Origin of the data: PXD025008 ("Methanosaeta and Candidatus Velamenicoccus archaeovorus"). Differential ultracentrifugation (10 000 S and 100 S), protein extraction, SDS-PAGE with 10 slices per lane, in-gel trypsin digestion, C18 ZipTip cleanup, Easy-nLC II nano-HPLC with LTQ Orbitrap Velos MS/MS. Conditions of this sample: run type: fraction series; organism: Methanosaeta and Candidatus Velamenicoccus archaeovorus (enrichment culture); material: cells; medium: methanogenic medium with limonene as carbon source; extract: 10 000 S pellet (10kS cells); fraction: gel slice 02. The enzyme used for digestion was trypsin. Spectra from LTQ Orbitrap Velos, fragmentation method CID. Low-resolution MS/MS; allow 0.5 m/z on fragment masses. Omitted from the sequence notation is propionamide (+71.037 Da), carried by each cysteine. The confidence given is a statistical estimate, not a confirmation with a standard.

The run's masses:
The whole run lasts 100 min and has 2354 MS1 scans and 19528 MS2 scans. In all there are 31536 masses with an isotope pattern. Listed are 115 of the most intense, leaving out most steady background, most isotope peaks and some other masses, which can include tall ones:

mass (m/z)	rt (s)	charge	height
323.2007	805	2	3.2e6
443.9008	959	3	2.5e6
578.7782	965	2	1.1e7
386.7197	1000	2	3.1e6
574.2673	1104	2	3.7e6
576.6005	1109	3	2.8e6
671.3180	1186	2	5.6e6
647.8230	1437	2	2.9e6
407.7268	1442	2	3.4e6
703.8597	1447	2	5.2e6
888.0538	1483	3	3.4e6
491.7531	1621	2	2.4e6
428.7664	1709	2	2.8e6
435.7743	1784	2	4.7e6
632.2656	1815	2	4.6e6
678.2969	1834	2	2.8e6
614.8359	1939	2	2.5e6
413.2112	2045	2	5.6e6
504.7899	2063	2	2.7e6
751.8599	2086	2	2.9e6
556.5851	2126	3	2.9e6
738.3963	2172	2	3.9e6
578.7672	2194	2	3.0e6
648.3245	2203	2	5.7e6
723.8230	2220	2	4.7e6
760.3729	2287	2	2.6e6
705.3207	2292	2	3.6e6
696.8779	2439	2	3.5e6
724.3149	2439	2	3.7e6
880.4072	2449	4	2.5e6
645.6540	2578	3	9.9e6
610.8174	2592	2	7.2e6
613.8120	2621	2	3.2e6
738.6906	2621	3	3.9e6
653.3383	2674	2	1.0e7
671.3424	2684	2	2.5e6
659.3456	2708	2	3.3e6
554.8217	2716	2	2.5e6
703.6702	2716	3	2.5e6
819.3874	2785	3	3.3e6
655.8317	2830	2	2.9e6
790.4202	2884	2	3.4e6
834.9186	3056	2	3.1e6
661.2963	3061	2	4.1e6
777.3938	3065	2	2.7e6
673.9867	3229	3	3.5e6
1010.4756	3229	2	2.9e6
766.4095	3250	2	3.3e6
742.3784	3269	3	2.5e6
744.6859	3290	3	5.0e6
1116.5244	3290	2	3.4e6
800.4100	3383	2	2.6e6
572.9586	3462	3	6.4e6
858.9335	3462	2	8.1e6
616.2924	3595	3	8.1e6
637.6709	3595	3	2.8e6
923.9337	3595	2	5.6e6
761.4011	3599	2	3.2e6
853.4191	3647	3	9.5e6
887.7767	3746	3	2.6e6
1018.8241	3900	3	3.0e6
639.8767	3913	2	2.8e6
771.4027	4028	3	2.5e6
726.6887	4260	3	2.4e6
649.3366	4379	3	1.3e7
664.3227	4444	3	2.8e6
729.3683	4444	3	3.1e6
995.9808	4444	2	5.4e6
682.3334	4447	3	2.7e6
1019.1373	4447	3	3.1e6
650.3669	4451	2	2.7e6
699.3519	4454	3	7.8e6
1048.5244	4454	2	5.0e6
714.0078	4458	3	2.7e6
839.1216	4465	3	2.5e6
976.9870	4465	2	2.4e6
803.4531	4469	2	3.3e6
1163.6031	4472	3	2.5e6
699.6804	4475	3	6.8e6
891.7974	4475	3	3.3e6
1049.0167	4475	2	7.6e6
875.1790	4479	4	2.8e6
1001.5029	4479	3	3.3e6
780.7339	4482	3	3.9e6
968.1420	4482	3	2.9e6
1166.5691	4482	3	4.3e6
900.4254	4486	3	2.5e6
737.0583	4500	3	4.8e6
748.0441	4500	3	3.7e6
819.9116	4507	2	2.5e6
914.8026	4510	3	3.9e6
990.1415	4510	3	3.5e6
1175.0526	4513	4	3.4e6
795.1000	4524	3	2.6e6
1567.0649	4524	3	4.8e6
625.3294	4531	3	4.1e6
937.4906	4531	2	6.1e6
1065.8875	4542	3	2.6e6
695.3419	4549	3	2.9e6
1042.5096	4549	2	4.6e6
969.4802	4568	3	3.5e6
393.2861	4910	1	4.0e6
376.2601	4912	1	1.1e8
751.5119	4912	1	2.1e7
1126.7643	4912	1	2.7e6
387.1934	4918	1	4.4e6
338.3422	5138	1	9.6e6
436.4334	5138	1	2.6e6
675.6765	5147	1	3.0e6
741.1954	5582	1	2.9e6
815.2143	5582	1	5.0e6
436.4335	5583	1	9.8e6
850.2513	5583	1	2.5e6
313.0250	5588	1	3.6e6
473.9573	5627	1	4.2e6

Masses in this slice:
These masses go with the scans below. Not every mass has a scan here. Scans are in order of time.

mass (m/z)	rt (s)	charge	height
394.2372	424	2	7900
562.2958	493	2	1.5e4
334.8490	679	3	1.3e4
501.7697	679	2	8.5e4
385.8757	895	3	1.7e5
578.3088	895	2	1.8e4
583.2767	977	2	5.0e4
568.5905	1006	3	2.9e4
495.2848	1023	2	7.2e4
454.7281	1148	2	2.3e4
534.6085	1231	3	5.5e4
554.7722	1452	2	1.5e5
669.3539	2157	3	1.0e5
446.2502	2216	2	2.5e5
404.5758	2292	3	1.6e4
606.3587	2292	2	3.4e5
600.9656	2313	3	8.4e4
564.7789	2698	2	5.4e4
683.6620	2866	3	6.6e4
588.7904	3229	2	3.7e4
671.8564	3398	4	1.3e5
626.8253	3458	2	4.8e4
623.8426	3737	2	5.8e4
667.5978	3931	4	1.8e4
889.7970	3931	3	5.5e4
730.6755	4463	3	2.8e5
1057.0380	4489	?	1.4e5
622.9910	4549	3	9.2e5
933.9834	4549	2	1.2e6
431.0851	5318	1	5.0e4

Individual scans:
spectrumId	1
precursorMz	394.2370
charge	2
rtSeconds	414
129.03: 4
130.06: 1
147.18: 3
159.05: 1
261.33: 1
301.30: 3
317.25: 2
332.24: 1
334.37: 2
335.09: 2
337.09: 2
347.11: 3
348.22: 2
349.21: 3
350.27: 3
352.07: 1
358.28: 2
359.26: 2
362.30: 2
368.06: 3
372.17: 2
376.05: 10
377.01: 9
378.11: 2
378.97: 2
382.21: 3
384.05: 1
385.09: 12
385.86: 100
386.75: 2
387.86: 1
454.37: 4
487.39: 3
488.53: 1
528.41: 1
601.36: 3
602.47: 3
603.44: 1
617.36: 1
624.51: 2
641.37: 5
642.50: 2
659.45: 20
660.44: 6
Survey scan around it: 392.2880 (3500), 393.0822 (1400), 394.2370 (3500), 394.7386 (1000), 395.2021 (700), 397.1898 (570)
Assignments:
| m/z | ion |
|---|---|
| 147.18 | y1+ +K |
| 487.39 | y5+ |
| 602.47 | y6+ +D |
| 659.45 | y7+ +G |
| 301.30 | b3+ +KGD |
| 129.03 | y1-H2O+ |
| 454.37 | b5-NH3+ |
| 385.09 | prec-H2O++ |
| 488.53 | y5+ isotope |
| 603.44 | y6+ isotope |
| 660.44 | y7+ isotope |
Assignment: KGDAVGIK 0.99

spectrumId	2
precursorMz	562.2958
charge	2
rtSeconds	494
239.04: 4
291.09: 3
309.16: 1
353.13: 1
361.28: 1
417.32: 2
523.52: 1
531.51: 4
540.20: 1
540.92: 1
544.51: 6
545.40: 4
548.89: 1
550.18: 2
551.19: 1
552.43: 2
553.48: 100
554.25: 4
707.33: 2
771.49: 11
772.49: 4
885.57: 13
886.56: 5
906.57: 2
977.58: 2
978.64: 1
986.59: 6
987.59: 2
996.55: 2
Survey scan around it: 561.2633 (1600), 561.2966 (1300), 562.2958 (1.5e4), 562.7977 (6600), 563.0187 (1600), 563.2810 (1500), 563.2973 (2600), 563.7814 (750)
Assignments:
| m/z | ion |
|---|---|
| 417.32 | y4+ |
| 771.49 | y8+ |
| 885.57 | y9+ +N |
| 986.59 | y10+ +T |
| 239.04 | b2+ +HT |
| 977.58 | b10+ |
| 553.48 | prec-H2O++ |
| 772.49 | y8+ isotope |
| 886.56 | y9+ isotope |
| 978.64 | b10+ isotope |
| 987.59 | y10+ isotope |
Assignment: HTNPTGVAQAK 0.99

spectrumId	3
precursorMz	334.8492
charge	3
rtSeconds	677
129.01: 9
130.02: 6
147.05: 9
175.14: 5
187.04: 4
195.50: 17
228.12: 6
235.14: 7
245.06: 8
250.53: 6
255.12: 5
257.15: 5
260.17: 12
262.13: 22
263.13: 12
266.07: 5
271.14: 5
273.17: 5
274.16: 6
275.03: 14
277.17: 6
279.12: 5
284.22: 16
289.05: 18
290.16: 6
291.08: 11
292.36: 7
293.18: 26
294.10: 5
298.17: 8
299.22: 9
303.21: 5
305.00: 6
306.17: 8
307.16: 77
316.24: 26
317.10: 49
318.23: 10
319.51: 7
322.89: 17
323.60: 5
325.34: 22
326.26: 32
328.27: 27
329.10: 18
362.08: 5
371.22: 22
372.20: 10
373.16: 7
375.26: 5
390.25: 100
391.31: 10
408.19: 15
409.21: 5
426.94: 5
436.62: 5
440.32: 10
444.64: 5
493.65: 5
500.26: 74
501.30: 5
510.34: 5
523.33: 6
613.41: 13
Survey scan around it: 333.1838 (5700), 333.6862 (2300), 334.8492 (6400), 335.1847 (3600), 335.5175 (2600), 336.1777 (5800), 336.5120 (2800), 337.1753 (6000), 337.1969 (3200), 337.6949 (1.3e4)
Assignments:
| m/z | ion |
|---|---|
| 175.14 | y1+ +R |
| 262.13 | y2+ +S |
| 390.25 | y3+ +Q |
| 317.10 | y5++ +EI |
| 500.26 | b4+ |
| 613.41 | b5+ +I |
| 307.16 | b5++ |
| 298.17 | b5-H2O++ |
| 371.22 | b3+ or b6++ |
| 391.31 | y3+ isotope |
| 501.30 | b4+ isotope |
Assignment: RVDEIQSR 0.99

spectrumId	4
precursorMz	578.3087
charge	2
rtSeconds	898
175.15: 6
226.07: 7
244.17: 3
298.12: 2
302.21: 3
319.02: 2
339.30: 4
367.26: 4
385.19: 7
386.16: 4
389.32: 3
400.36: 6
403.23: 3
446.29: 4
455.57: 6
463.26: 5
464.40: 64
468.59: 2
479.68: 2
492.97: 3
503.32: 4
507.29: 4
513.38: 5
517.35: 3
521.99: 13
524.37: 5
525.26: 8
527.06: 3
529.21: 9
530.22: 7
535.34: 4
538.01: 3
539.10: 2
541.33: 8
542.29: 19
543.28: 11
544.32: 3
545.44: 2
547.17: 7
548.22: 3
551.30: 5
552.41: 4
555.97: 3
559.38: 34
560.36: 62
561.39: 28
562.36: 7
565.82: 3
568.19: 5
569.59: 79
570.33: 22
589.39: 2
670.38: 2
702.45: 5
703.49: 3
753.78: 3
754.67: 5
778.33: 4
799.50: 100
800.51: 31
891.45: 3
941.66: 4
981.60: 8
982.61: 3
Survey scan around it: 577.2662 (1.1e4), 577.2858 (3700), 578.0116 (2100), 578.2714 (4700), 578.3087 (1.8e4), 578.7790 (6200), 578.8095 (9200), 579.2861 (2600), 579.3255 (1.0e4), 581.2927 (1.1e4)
Assignments:
| m/z | ion |
|---|---|
| 175.15 | y1+ +R |
| 389.32 | y3+ +VD |
| 503.32 | y4+ +N |
| 702.45 | y6+ +QA |
| 799.50 | y7+ +P |
| 464.40 | y8++ +K |
| 521.99 | y9++ +D |
| 981.60 | b9+ |
| 339.30 | b3-H2O+ |
| 569.59 | prec-H2O++ |
| 703.49 | y6+ isotope |
| 800.51 | y7+ isotope |
| 982.61 | b9+ isotope |
Assignment: IDKPQANVDR 0.99

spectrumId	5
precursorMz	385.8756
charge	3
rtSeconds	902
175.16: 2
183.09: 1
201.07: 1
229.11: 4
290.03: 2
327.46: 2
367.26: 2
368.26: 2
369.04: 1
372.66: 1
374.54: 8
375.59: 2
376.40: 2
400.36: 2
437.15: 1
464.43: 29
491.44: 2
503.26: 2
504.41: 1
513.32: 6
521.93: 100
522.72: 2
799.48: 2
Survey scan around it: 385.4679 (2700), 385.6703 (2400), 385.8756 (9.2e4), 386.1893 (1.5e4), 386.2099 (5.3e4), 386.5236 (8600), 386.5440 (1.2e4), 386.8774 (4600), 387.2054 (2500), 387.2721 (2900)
Assignments:
| m/z | ion |
|---|---|
| 290.03 | y2+ +DR |
| 400.36 | y7++ |
| 464.43 | y8++ +K |
| 521.93 | y9++ +D |
| 229.11 | b2+ +ID |
Assignment: IDKPQANVDR 0.99

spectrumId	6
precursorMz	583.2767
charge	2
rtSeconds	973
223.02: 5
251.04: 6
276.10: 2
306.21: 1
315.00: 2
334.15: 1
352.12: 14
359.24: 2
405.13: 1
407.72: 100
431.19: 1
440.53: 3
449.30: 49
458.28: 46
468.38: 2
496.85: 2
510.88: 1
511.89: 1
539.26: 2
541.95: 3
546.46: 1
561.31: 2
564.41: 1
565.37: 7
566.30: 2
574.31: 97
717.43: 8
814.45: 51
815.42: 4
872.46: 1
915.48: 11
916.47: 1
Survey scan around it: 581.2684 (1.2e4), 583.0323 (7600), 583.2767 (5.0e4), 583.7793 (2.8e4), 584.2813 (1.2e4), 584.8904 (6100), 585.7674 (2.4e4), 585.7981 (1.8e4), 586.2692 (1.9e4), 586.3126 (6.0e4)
Assignments:
| m/z | ion |
|---|---|
| 276.10 | y2+ +TR |
| 717.43 | y6+ |
| 814.45 | y7+ +P |
| 407.72 | y7++ |
| 915.48 | y8+ +T |
| 458.28 | y8++ |
| 251.04 | b2+ +SY |
| 352.12 | b3+ +T |
| 449.30 | b4+ +P |
| 223.02 | a2+ |
| 574.31 | prec-H2O++ |
| 815.42 | y7+ isotope |
| 916.47 | y8+ isotope |
Assignment: SYTPPSQETR 0.99

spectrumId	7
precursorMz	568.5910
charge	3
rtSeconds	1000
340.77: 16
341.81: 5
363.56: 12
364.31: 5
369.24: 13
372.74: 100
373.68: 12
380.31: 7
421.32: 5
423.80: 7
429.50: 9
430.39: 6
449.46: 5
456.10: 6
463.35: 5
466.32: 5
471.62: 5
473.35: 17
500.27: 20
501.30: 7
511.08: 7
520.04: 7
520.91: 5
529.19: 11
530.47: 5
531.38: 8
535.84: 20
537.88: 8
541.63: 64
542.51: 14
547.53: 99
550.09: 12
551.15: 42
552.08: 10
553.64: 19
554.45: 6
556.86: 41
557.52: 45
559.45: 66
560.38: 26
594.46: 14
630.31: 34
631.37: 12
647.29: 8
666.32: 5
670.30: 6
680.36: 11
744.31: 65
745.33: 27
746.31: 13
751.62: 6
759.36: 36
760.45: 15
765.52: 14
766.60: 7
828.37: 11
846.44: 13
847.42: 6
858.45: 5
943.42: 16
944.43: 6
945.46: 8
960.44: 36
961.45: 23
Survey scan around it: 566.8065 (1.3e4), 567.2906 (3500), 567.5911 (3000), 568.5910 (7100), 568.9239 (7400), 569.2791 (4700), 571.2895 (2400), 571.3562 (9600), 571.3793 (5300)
Assignments:
| m/z | ion |
|---|---|
| 369.24 | y3+ +GHR |
| 500.27 | y4+ +M |
| 647.29 | y5+ +M[Oxidation] |
| 744.31 | y6+ +P |
| 372.74 | y6++ |
| 858.45 | y7+ +N |
| 945.46 | y8+ +S |
| 473.35 | y8++ |
| 537.88 | y9++ +E |
| 630.31 | b6+ |
| 759.36 | b7+ +E |
| 380.31 | b7++ |
| 846.44 | b8+ +S |
| 423.80 | b8++ |
| 960.44 | b9+ +N |
| 828.37 | b8-H2O+ |
| 943.42 | b9-NH3+ |
| 765.52 | b14++ or y14-H2O++ |
| 501.30 | y4+ isotope |
| 631.37 | b6+ isotope |
| 745.33 | y6+ isotope |
| 760.45 | b7+ isotope |
| 847.42 | b8+ isotope |
| 944.43 | b9-NH3+ isotope |
| 961.45 | b9+ isotope |
Assignment: RSDSLAESNPM[Oxidation]MGHR 0.80; alternatively RSDSLAESNPMM[Oxidation]GHR 0.15
The doubt is over which residue is modified.

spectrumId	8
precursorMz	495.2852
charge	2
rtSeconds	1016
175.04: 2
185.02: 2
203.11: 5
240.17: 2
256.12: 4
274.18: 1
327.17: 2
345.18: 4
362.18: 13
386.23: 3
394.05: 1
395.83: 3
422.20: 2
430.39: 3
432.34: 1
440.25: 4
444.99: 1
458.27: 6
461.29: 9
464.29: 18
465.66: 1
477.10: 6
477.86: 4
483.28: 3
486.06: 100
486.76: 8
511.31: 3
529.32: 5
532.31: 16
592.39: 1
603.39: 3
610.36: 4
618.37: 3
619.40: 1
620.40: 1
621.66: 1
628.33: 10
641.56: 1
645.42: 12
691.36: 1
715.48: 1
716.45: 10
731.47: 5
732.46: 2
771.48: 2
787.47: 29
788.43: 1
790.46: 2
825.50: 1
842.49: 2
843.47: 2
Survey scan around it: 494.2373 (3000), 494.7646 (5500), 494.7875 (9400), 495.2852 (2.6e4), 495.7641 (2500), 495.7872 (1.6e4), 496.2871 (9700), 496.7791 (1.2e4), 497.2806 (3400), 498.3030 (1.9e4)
Assignments:
| m/z | ion |
|---|---|
| 362.18 | y3+ +SQK |
| 461.29 | y4+ +V |
| 532.31 | y5+ +A |
| 645.42 | y6+ +L |
| 716.45 | y7+ +A |
| 787.47 | y8+ +A |
| 203.11 | b2+ +TT |
| 458.27 | b5+ +AAL |
| 529.32 | b6+ +A |
| 628.33 | b7+ +V |
| 843.47 | b9+ +SQ |
| 256.12 | b3-H2O+ |
| 440.25 | b5-H2O+ |
| 511.31 | b6-H2O+ |
| 610.36 | b7-H2O+ |
| 486.06 | prec-H2O++ |
| 788.43 | y8+ isotope |
Assignment: TTAALAVSQK 0.99

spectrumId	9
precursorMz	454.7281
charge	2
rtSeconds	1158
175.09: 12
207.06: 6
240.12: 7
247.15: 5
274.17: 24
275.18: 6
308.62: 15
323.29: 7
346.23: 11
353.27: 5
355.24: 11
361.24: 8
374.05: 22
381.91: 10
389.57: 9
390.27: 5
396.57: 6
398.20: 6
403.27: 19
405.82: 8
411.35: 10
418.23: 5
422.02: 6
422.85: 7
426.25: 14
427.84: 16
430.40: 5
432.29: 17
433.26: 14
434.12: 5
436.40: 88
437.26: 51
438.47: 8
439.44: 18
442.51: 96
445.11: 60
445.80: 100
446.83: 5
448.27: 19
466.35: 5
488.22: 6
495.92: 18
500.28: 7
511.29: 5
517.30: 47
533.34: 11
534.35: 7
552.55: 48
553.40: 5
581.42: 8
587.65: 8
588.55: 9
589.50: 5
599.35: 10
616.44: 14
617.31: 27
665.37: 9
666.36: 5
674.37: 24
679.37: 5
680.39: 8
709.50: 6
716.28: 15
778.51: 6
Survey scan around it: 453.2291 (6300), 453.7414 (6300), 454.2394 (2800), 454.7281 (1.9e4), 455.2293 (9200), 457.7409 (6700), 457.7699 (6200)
Assignments: nothing assigned
Assignment: no confident match

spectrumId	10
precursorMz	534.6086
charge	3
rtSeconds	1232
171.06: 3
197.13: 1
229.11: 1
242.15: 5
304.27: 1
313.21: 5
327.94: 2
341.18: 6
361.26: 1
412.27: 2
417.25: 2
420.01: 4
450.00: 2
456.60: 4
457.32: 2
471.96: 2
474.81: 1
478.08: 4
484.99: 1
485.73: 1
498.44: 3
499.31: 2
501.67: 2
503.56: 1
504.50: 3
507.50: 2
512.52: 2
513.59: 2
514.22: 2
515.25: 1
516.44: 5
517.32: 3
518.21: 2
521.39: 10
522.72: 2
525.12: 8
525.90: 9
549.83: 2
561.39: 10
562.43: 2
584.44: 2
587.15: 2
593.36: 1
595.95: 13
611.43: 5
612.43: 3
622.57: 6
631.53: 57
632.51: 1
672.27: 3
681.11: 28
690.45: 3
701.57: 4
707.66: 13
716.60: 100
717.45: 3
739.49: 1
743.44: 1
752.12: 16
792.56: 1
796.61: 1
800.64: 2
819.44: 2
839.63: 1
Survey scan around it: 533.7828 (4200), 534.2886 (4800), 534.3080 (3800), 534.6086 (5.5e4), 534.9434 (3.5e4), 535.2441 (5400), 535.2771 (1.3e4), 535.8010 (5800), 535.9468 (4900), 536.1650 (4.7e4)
Assignments: nothing assigned
Assignment: not identified

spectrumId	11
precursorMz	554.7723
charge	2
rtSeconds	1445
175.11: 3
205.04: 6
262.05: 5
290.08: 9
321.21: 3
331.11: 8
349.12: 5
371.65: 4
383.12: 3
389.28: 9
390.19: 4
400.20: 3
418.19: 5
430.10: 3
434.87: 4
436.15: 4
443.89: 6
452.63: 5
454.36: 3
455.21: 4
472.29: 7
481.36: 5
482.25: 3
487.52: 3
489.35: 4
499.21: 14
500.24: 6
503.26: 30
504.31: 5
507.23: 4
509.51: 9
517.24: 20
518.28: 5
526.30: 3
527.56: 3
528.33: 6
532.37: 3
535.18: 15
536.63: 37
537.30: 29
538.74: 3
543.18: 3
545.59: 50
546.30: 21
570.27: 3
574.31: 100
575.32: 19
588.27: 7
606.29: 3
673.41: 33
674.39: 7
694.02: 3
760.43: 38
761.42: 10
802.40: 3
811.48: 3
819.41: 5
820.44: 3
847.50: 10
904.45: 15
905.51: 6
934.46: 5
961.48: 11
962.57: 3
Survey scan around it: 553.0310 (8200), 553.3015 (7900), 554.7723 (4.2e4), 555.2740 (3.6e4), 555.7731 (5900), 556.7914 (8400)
Assignments:
| m/z | ion |
|---|---|
| 175.11 | y1+ +R |
| 290.08 | y2+ +D |
| 389.28 | y3+ +V |
| 503.26 | y4+ +N |
| 574.31 | y5+ +A |
| 673.41 | y6+ +V |
| 760.43 | y7+ +S |
| 847.50 | y8+ +S |
| 904.45 | y9+ +G |
| 961.48 | y10+ +G |
| 205.04 | b2+ +FG |
| 262.05 | b3+ +G |
| 349.12 | b4+ +S |
| 436.15 | b5+ +S |
| 535.18 | b6+ +V |
| 606.29 | b7+ +A |
| 819.41 | b9+ +NV |
| 934.46 | b10+ +D |
| 331.11 | b4-H2O+ |
| 418.19 | b5-H2O+ |
| 517.24 | b6-H2O+ |
| 588.27 | b7-H2O+ |
| 802.40 | b9-NH3+ |
| 321.21 | a4+ |
| 507.23 | a6+ |
| 545.59 | prec-H2O++ |
| 504.31 | y4+ isotope |
| 518.28 | b6-H2O+ isotope |
| 575.32 | y5+ isotope |
| 674.39 | y6+ isotope |
| 761.42 | y7+ isotope |
| 820.44 | b9+ isotope |
| 905.51 | y9+ isotope |
| 962.57 | y10+ isotope |
Assignment: FGGSSVANVDR 0.99

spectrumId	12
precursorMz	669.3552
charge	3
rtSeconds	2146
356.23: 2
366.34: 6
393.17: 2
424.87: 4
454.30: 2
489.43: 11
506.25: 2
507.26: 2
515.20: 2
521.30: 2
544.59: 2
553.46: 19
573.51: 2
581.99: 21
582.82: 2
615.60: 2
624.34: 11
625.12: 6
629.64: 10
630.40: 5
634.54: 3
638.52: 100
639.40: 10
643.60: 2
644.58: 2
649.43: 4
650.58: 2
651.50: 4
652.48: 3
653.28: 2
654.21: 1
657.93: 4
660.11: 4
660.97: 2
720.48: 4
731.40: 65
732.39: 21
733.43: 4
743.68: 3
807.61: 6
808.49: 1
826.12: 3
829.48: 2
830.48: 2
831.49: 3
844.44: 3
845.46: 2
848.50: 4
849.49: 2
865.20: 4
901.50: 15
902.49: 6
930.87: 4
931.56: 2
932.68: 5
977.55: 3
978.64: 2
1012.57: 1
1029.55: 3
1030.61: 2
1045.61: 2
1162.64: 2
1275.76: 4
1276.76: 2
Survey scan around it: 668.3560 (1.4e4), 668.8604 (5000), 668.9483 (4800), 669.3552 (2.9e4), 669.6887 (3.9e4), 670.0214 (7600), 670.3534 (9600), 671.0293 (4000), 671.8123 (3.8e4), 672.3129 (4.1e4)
Assignments:
| m/z | ion |
|---|---|
| 393.17 | y3+ +DMK |
| 521.30 | y4+ +Q |
| 731.40 | y6+ +PL |
| 366.34 | y6++ |
| 844.44 | y7+ +I |
| 901.50 | y8+ +G |
| 1029.55 | y9+ +Q |
| 826.12 | y15++ |
| 932.68 | y17++ +GR |
| 356.23 | b4+ |
| 649.43 | b7+ +PPV |
| 720.48 | b8+ +A |
| 848.50 | b9+ +Q |
| 424.87 | b9++ |
| 977.55 | b10+ +E |
| 489.43 | b10++ |
| 553.46 | b11++ +Q |
| 1162.64 | b12+ +G |
| 581.99 | b12++ |
| 1275.76 | b13+ +I |
| 638.52 | b13++ |
| 743.68 | b15++ +PL |
| 807.61 | b16++ +Q |
| 865.20 | b17++ +D |
| 506.25 | y9-H2O++ |
| 830.48 | b9-H2O+ |
| 831.49 | b9-NH3+ |
| 629.64 | b13-H2O++ |
| 650.58 | b7+ isotope |
| 732.39 | y6+ isotope |
| 845.46 | y7+ isotope |
| 849.49 | b9+ isotope |
| 902.49 | y8+ isotope |
| 978.64 | b10+ isotope |
| 1030.61 | y9+ isotope |
| 1276.76 | b13+ isotope |
Assignment: AAGRPPVAQEQGIPLQDMK 0.99

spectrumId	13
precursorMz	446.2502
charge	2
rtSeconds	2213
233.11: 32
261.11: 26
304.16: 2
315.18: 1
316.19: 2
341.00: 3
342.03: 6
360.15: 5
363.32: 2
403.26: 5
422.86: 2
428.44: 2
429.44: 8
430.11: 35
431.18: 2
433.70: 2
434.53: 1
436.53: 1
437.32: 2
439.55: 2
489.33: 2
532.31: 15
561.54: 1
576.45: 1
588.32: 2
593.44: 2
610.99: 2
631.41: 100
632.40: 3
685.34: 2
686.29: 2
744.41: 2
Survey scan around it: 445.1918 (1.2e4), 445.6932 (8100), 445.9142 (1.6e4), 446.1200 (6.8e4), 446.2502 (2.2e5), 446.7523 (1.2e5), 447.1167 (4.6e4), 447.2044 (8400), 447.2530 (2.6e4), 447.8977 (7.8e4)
Assignments:
| m/z | ion |
|---|---|
| 304.16 | y2+ +ER |
| 403.26 | y3+ +V |
| 532.31 | y4+ +E |
| 631.41 | y5+ +V |
| 316.19 | y5++ |
| 744.41 | y6+ +I |
| 261.11 | b2+ +FI |
| 360.15 | b3+ +V |
| 489.33 | b4+ +E |
| 233.11 | a2+ |
| 437.32 | prec-H2O++ |
| 632.40 | y5+ isotope |
Assignment: FIVEVER 0.99

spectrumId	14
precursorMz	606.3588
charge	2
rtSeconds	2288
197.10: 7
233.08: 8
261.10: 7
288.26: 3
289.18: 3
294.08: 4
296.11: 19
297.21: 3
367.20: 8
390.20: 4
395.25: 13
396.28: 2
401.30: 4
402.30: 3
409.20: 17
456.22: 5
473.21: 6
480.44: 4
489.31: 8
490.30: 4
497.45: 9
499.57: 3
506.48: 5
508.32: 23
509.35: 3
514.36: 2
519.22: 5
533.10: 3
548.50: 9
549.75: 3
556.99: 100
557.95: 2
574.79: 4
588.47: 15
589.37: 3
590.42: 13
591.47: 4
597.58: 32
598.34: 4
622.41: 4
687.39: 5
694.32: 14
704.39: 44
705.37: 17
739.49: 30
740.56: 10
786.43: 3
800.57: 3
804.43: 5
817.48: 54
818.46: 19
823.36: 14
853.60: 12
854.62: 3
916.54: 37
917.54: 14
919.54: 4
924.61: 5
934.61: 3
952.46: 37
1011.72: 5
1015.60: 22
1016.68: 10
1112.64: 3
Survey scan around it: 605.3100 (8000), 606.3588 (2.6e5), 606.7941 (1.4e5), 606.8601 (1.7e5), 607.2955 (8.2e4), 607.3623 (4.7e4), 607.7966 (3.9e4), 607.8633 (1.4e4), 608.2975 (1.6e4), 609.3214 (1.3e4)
Assignments:
| m/z | ion |
|---|---|
| 289.18 | y2+ +NR |
| 402.30 | y3+ +L |
| 489.31 | y4+ +S |
| 590.42 | y5+ +T |
| 704.39 | y6+ +N |
| 817.48 | y7+ +I |
| 409.20 | y7++ |
| 916.54 | y8+ +V |
| 1015.60 | y9+ +V |
| 1112.64 | y10+ +P |
| 556.99 | y10++ |
| 197.10 | b2+ +VP |
| 395.25 | b4+ +VV |
| 508.32 | b5+ +I |
| 622.41 | b6+ +N |
| 687.39 | y6-NH3+ |
| 367.20 | a4+ |
| 296.11 | b3+ or y5++ |
| 597.58 | prec-H2O++ |
| 396.28 | b4+ isotope |
| 509.35 | b5+ isotope |
| 591.47 | y5+ isotope |
| 705.37 | y6+ isotope |
| 818.46 | y7+ isotope |
| 917.54 | y8+ isotope |
| 1016.68 | y9+ isotope |
Assignment: VPVVINTSLNR 0.99

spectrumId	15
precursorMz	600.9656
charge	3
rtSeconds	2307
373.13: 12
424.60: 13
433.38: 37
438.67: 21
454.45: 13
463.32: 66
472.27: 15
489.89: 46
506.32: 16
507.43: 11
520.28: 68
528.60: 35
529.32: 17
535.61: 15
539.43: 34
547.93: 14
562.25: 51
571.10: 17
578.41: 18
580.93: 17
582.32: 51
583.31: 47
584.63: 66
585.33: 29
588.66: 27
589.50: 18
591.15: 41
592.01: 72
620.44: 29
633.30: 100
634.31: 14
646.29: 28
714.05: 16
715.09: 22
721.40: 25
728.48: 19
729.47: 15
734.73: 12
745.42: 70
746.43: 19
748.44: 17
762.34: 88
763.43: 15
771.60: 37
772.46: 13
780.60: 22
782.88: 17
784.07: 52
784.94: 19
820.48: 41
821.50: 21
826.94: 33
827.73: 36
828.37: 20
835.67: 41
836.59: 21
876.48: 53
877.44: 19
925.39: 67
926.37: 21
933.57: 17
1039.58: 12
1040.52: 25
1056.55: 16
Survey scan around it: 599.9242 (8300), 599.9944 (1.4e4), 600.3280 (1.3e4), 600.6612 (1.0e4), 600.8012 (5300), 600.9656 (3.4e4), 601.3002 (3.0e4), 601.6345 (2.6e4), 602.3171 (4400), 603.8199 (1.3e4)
Assignments:
| m/z | ion |
|---|---|
| 562.25 | y5+ |
| 633.30 | y6+ +A |
| 762.34 | y7+ +E |
| 925.39 | y8+ +Y |
| 463.32 | y8++ |
| 1056.55 | y9+ +M |
| 528.60 | y9++ |
| 578.41 | y10++ +V |
| 780.60 | y14++ |
| 646.29 | b6+ |
| 745.42 | b7+ +V |
| 876.48 | b8+ +M |
| 438.67 | b8++ |
| 1039.58 | b9+ +Y |
| 520.28 | b9++ |
| 584.63 | b10++ +E |
| 620.44 | b11++ +A |
| 734.73 | b13++ +ND |
| 827.73 | b15++ +VS |
| 634.31 | y6+ isotope |
| 746.43 | b7+ isotope |
| 763.43 | y7+ isotope |
| 877.44 | b8+ isotope |
| 926.37 | y8+ isotope |
Assignment: KLPSGYVMYEANDVSK 0.99

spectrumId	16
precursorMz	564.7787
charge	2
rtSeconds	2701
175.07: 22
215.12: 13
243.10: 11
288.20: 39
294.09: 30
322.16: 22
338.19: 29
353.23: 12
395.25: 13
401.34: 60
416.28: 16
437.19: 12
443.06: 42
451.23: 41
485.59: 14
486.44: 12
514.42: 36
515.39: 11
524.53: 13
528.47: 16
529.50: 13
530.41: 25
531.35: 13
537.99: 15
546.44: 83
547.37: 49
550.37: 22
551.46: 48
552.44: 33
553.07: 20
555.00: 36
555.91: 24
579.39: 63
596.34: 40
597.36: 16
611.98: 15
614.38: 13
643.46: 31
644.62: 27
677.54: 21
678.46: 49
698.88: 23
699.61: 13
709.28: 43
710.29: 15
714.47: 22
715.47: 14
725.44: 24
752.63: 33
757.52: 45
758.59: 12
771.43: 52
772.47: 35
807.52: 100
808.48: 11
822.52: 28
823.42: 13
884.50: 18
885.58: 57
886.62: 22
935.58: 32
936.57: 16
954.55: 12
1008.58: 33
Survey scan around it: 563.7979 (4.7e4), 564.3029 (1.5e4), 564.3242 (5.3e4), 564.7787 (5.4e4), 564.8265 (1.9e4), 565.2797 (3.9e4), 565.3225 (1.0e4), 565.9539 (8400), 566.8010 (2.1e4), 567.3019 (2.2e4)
Assignments:
| m/z | ion |
|---|---|
| 175.07 | y1+ +R |
| 288.20 | y2+ +L |
| 416.28 | y3+ +Q |
| 579.39 | y4+ +Y |
| 678.46 | y5+ +V |
| 807.52 | y6+ +E |
| 954.55 | y7+ +F |
| 322.16 | b2+ +CF |
| 451.23 | b3+ +E |
| 550.37 | b4+ +V |
| 294.09 | a2+ |
| 808.48 | y6+ isotope |
Assignment: CFEVYQLR 0.99

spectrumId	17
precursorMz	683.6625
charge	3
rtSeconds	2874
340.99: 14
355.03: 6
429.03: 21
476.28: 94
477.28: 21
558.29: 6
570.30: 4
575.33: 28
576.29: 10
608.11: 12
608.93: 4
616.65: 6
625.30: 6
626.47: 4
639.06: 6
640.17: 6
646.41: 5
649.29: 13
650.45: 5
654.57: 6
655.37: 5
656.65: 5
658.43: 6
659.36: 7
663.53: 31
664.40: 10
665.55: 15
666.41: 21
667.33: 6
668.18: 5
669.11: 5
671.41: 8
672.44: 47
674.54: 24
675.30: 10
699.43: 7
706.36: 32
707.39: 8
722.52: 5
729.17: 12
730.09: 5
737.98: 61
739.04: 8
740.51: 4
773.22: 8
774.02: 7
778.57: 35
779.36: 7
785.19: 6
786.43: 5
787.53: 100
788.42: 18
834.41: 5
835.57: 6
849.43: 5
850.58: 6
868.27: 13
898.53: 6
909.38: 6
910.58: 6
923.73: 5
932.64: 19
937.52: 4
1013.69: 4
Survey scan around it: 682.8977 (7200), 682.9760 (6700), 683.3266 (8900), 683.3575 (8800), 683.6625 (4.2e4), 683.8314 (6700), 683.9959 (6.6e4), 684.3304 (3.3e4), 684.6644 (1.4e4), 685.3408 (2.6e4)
Assignments:
| m/z | ion |
|---|---|
| 476.28 | y4+ |
| 575.33 | y5+ +V |
| 706.36 | y6+ +M |
| 834.41 | y7+ +Q |
| 868.27 | y15++ |
| 932.64 | y16++ +E |
| 429.03 | b4+ |
| 898.53 | b8+ |
| 608.11 | b11++ +DDS |
| 672.44 | b12++ +Q |
| 737.98 | b13++ +M |
| 787.53 | b14++ +V |
| 909.38 | b16++ +PF |
| 663.53 | b12-H2O++ |
| 778.57 | b14-H2O++ |
| 477.28 | y4+ isotope |
| 707.39 | y6+ isotope |
Assignment: NAENEKVLDDSQMVPFGR 0.99

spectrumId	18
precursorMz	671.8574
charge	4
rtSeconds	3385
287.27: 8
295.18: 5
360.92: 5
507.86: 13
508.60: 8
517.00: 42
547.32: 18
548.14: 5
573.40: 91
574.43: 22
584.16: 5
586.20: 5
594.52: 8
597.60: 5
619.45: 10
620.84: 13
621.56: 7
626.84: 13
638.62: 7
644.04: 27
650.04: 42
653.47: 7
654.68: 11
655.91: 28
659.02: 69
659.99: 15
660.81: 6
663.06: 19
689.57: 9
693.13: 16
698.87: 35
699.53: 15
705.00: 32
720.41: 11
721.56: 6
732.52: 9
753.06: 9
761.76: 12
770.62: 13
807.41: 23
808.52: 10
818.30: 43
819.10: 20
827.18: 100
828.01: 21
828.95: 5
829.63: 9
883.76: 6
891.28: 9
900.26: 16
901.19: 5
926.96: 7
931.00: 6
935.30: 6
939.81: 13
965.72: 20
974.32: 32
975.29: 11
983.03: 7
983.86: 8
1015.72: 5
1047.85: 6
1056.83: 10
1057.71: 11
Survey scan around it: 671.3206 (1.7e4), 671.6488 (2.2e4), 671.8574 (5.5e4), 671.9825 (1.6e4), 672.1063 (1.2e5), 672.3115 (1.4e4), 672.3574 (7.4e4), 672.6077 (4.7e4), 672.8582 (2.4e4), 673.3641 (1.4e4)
Assignments:
| m/z | ion |
|---|---|
| 573.40 | y6+ |
| 287.27 | y6++ |
| 720.41 | y7+ +F |
| 360.92 | y7++ |
| 807.41 | y8+ +S |
| 935.30 | y9+ +Q |
| 883.76 | y16++ |
| 638.62 | b12++ |
| 770.62 | b14++ +TY |
| 983.03 | b18++ |
| 655.91 | b18+++ |
| 1056.83 | b19++ +F |
| 705.00 | b19+++ |
| 974.32 | b18-H2O++ |
| 517.00 | b10++ or y10++ |
| 827.18 | b15++ or y15++ |
| 939.81 | b17++ or y17++ |
| 721.56 | y7+ isotope |
| 808.52 | y8+ isotope |
Assignment: QGIIHGAELLDKTYLPQSFPSGQGK 0.99

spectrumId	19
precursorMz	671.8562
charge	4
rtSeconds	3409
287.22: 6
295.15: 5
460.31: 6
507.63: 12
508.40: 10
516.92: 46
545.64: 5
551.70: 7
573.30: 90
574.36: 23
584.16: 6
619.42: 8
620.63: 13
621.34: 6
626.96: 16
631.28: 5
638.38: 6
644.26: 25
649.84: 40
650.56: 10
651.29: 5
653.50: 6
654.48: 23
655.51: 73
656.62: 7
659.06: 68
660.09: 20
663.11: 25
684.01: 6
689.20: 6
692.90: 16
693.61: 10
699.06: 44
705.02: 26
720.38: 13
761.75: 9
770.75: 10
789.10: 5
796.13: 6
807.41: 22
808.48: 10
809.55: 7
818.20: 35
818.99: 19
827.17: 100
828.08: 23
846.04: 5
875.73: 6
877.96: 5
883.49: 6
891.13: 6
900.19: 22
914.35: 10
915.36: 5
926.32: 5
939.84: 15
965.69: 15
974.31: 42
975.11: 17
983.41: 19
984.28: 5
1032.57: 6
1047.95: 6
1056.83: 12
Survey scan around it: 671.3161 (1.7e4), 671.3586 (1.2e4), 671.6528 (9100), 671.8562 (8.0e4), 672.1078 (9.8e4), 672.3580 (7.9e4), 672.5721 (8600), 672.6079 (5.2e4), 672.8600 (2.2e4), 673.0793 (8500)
Same precursor as scan 18 and at about the same time. The peaks in common include that scan's b14++, b18++, b19++, y6+, y6++, y7+, y8+ and y16++.
Assignments:
| m/z | ion |
|---|---|
| 573.30 | y6+ |
| 287.22 | y6++ |
| 720.38 | y7+ +F |
| 807.41 | y8+ +S |
| 883.49 | y16++ |
| 460.31 | b9++ |
| 638.38 | b12++ +LDK |
| 770.75 | b14++ +TY |
| 875.73 | b16++ +LP |
| 983.41 | b18++ +QS |
| 1056.83 | b19++ +F |
| 974.31 | b18-H2O++ |
| 516.92 | b10++ or y10++ |
| 626.96 | b17+++ or y17+++ |
| 705.02 | b19+++ or y13++ |
| 818.20 | b15-H2O++ or y15-H2O++ |
| 827.17 | b15++ or y15++ |
| 939.84 | b17++ or y17++ |
| 808.48 | y8+ isotope |
Assignment: QGIIHGAELLDKTYLPQSFPSGQGK 0.99

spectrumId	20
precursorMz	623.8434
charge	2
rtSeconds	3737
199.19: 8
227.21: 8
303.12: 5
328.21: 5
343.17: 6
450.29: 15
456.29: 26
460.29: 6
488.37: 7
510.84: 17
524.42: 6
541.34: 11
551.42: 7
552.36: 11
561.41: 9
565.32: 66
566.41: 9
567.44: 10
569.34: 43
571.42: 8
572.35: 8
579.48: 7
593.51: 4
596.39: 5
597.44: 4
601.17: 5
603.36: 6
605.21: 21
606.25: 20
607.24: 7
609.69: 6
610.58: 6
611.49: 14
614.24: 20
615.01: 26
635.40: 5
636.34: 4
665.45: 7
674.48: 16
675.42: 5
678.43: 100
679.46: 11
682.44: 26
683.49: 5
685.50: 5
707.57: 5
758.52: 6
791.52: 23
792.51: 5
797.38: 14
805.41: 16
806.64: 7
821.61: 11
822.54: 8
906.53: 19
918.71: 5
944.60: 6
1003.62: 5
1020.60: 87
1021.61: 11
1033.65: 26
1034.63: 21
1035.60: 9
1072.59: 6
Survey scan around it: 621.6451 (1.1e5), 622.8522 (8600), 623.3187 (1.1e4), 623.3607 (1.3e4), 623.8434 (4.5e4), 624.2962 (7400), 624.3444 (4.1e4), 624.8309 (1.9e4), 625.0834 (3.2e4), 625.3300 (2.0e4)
Assignments:
| m/z | ion |
|---|---|
| 303.12 | y2+ +QR |
| 450.29 | y3+ +F |
| 565.32 | y4+ +D |
| 678.43 | y5+ +L |
| 791.52 | y6+ +I |
| 906.53 | y7+ +D |
| 1020.60 | y8+ +N |
| 510.84 | y8++ |
| 567.44 | y9++ +I |
| 227.21 | b2+ +LI |
| 456.29 | b4+ +ND |
| 569.34 | b5+ +I |
| 682.44 | b6+ +L |
| 797.38 | b7+ +D |
| 944.60 | b8+ +F |
| 1072.59 | b9+ +Q |
| 1003.62 | y8-NH3+ |
| 551.42 | b5-H2O+ |
| 552.36 | b5-NH3+ |
| 665.45 | b6-NH3+ |
| 199.19 | a2+ |
| 541.34 | a5+ |
| 615.01 | prec-H2O++ |
| 566.41 | y4+ isotope |
| 679.46 | y5+ isotope |
| 683.49 | b6+ isotope |
| 792.51 | y6+ isotope |
| 1021.61 | y8+ isotope |
Assignment: LINDILDFQR 0.99

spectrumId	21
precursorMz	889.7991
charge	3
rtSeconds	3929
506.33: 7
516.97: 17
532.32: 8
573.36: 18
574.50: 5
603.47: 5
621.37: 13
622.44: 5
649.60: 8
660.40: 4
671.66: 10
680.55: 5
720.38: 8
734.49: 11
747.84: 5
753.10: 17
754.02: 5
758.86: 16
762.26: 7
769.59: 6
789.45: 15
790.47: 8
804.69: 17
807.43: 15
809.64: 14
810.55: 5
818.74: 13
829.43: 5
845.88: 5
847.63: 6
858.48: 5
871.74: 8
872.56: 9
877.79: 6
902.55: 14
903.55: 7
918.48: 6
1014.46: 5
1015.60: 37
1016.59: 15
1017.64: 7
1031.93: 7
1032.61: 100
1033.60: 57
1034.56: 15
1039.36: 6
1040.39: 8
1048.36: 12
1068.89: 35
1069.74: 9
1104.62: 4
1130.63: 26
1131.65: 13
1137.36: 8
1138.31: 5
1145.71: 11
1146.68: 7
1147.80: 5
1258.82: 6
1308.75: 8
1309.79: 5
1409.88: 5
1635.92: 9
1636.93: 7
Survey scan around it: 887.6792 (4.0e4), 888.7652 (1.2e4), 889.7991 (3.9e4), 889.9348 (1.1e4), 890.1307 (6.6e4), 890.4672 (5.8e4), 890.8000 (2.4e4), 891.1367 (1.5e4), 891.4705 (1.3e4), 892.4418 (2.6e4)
Against scan 19, this peptide measures about 17.02 Da lighter. The peaks in common include that scan's y6+, y7+ and y8+. Shifted by that mass, divided by the ion's charge: scan 19's b19++ to 1048.36.
Assignments:
| m/z | ion |
|---|---|
| 573.36 | y6+ |
| 720.38 | y7+ +F |
| 807.43 | y8+ +S |
| 1032.61 | y10+ +PQ |
| 516.97 | y10++ |
| 1145.71 | y11+ +L |
| 1308.75 | y12+ +Y |
| 1409.88 | y13+ +T |
| 769.59 | y14++ +K |
| 1040.39 | y19++ |
| 1068.89 | y20++ +G |
| 1137.36 | y21++ +H |
| 532.32 | b5+ |
| 660.40 | b7+ +GA |
| 789.45 | b8+ +E |
| 902.55 | b9+ +L |
| 1015.60 | b10+ +L |
| 1130.63 | b11+ +D |
| 1258.82 | b12+ +K |
| 680.55 | b13++ +T |
| 1635.92 | b15+ +YL |
| 818.74 | b15++ |
| 1048.36 | b19++ |
| 918.48 | y9-NH3+ |
| 1014.46 | y10-H2O+ |
| 671.66 | b13-H2O++ |
| 809.64 | b15-H2O++ |
| 574.50 | y6+ isotope |
| 903.55 | b9+ isotope |
| 1016.59 | b10+ isotope |
| 1033.60 | y10+ isotope |
| 1131.65 | b11+ isotope |
| 1146.68 | y11+ isotope |
| 1309.79 | y12+ isotope |
| 1636.93 | b15+ isotope |
Assignment: [Gln->pyro-Glu]-QGIIHGAELLDKTYLPQSFPSGQGK 0.99

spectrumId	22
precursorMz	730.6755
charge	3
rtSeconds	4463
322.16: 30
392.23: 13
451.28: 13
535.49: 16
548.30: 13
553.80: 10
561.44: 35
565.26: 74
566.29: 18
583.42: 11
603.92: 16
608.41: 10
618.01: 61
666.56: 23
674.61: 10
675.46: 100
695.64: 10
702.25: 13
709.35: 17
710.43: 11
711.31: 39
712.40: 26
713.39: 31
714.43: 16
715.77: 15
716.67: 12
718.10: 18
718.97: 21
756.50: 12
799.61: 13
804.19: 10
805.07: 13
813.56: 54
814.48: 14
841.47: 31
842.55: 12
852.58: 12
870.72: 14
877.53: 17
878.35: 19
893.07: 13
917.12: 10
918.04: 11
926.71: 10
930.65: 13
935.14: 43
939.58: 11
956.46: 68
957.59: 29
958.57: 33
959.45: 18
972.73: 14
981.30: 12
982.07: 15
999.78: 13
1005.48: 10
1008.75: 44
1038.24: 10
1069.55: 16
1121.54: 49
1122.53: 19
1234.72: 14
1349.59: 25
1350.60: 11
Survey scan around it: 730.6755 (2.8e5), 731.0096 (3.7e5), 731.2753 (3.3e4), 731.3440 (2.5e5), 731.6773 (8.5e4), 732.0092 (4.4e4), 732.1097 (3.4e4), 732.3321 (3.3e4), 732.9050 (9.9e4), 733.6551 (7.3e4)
Assignments:
| m/z | ion |
|---|---|
| 322.16 | y2+ +FR |
| 451.28 | y3+ +E |
| 565.26 | y4+ +N |
| 841.47 | y6+ +LY |
| 956.46 | y7+ +D |
| 1069.55 | y8+ +I |
| 535.49 | y8++ |
| 1038.24 | y16++ |
| 958.57 | b8+ |
| 1121.54 | b9+ +Y |
| 561.44 | b9++ |
| 1234.72 | b10+ +I |
| 618.01 | b10++ |
| 1349.59 | b11+ +D |
| 675.46 | b11++ |
| 813.56 | b13++ +LY |
| 870.72 | b14++ +N |
| 935.14 | b15++ +E |
| 1008.75 | b16++ +F |
| 548.30 | y4-NH3+ |
| 711.31 | y5-NH3+ |
| 666.56 | y10++ or b11-H2O++ |
| 566.29 | y4+ isotope |
| 842.55 | y6+ isotope |
| 957.59 | y7+ isotope |
| 959.45 | b8+ isotope |
| 1122.53 | b9+ isotope |
| 1350.60 | b11+ isotope |
Assignment: DLQDYHSVYIDLYNEFR 0.99

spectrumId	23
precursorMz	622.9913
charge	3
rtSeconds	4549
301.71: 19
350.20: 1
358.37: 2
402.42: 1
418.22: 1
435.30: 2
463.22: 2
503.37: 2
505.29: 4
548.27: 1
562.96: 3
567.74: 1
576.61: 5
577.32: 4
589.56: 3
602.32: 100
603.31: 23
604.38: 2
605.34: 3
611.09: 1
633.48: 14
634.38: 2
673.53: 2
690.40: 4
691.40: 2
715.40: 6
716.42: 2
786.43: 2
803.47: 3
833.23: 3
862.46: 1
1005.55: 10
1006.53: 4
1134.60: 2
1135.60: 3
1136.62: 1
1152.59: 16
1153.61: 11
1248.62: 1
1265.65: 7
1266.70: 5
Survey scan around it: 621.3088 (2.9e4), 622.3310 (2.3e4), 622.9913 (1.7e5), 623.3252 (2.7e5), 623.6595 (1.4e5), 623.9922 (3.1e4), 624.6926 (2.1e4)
Assignments:
| m/z | ion |
|---|---|
| 418.22 | y3+ +NER |
| 505.29 | y4+ +S |
| 602.32 | y5+ +P |
| 301.71 | y5++ |
| 715.40 | y6+ +I |
| 358.37 | y6++ |
| 862.46 | y7+ +F |
| 589.56 | y10++ +LSD |
| 833.23 | y14++ |
| 350.20 | b3+ +TTF |
| 463.22 | b4+ +L |
| 577.32 | b5+ +N |
| 690.40 | b6+ +I |
| 803.47 | b7+ +L |
| 1005.55 | b9+ +SD |
| 1152.59 | b10+ +F |
| 1265.65 | b11+ +I |
| 633.48 | b11++ |
| 1134.60 | b10-H2O+ |
| 1135.60 | b10-NH3+ |
| 603.31 | y5+ isotope |
| 691.40 | b6+ isotope |
| 1006.53 | b9+ isotope |
| 1136.62 | b10-NH3+ isotope |
| 1153.61 | b10+ isotope |
| 1266.70 | b11+ isotope |
Assignment: TTFLNILSDFIPSNER 0.99

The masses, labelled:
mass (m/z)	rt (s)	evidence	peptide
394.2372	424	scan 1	KGDAVGIK
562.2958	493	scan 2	HTNPTGVAQAK
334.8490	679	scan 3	RVDEIQSR
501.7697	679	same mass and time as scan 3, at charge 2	RVDEIQSR
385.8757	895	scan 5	IDKPQANVDR
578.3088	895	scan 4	IDKPQANVDR
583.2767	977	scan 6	SYTPPSQETR
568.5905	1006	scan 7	RSDSLAESNPM[Oxidation]MGHR (site uncertain)
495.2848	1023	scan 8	TTAALAVSQK
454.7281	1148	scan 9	unlabelled
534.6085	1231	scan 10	unlabelled
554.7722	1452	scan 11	FGGSSVANVDR
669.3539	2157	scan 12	AAGRPPVAQEQGIPLQDMK
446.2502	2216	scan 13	FIVEVER
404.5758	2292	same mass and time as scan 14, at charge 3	VPVVINTSLNR
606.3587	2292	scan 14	VPVVINTSLNR
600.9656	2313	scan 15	KLPSGYVMYEANDVSK
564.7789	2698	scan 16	CFEVYQLR
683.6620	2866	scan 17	NAENEKVLDDSQMVPFGR
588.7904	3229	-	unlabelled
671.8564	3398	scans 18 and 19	QGIIHGAELLDKTYLPQSFPSGQGK
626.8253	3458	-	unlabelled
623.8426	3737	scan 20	LINDILDFQR
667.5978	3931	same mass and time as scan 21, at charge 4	[Gln->pyro-Glu]-QGIIHGAELLDKTYLPQSFPSGQGK
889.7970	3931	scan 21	[Gln->pyro-Glu]-QGIIHGAELLDKTYLPQSFPSGQGK
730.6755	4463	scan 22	DLQDYHSVYIDLYNEFR
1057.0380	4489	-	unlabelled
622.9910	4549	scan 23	TTFLNILSDFIPSNER
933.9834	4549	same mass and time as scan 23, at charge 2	TTFLNILSDFIPSNER
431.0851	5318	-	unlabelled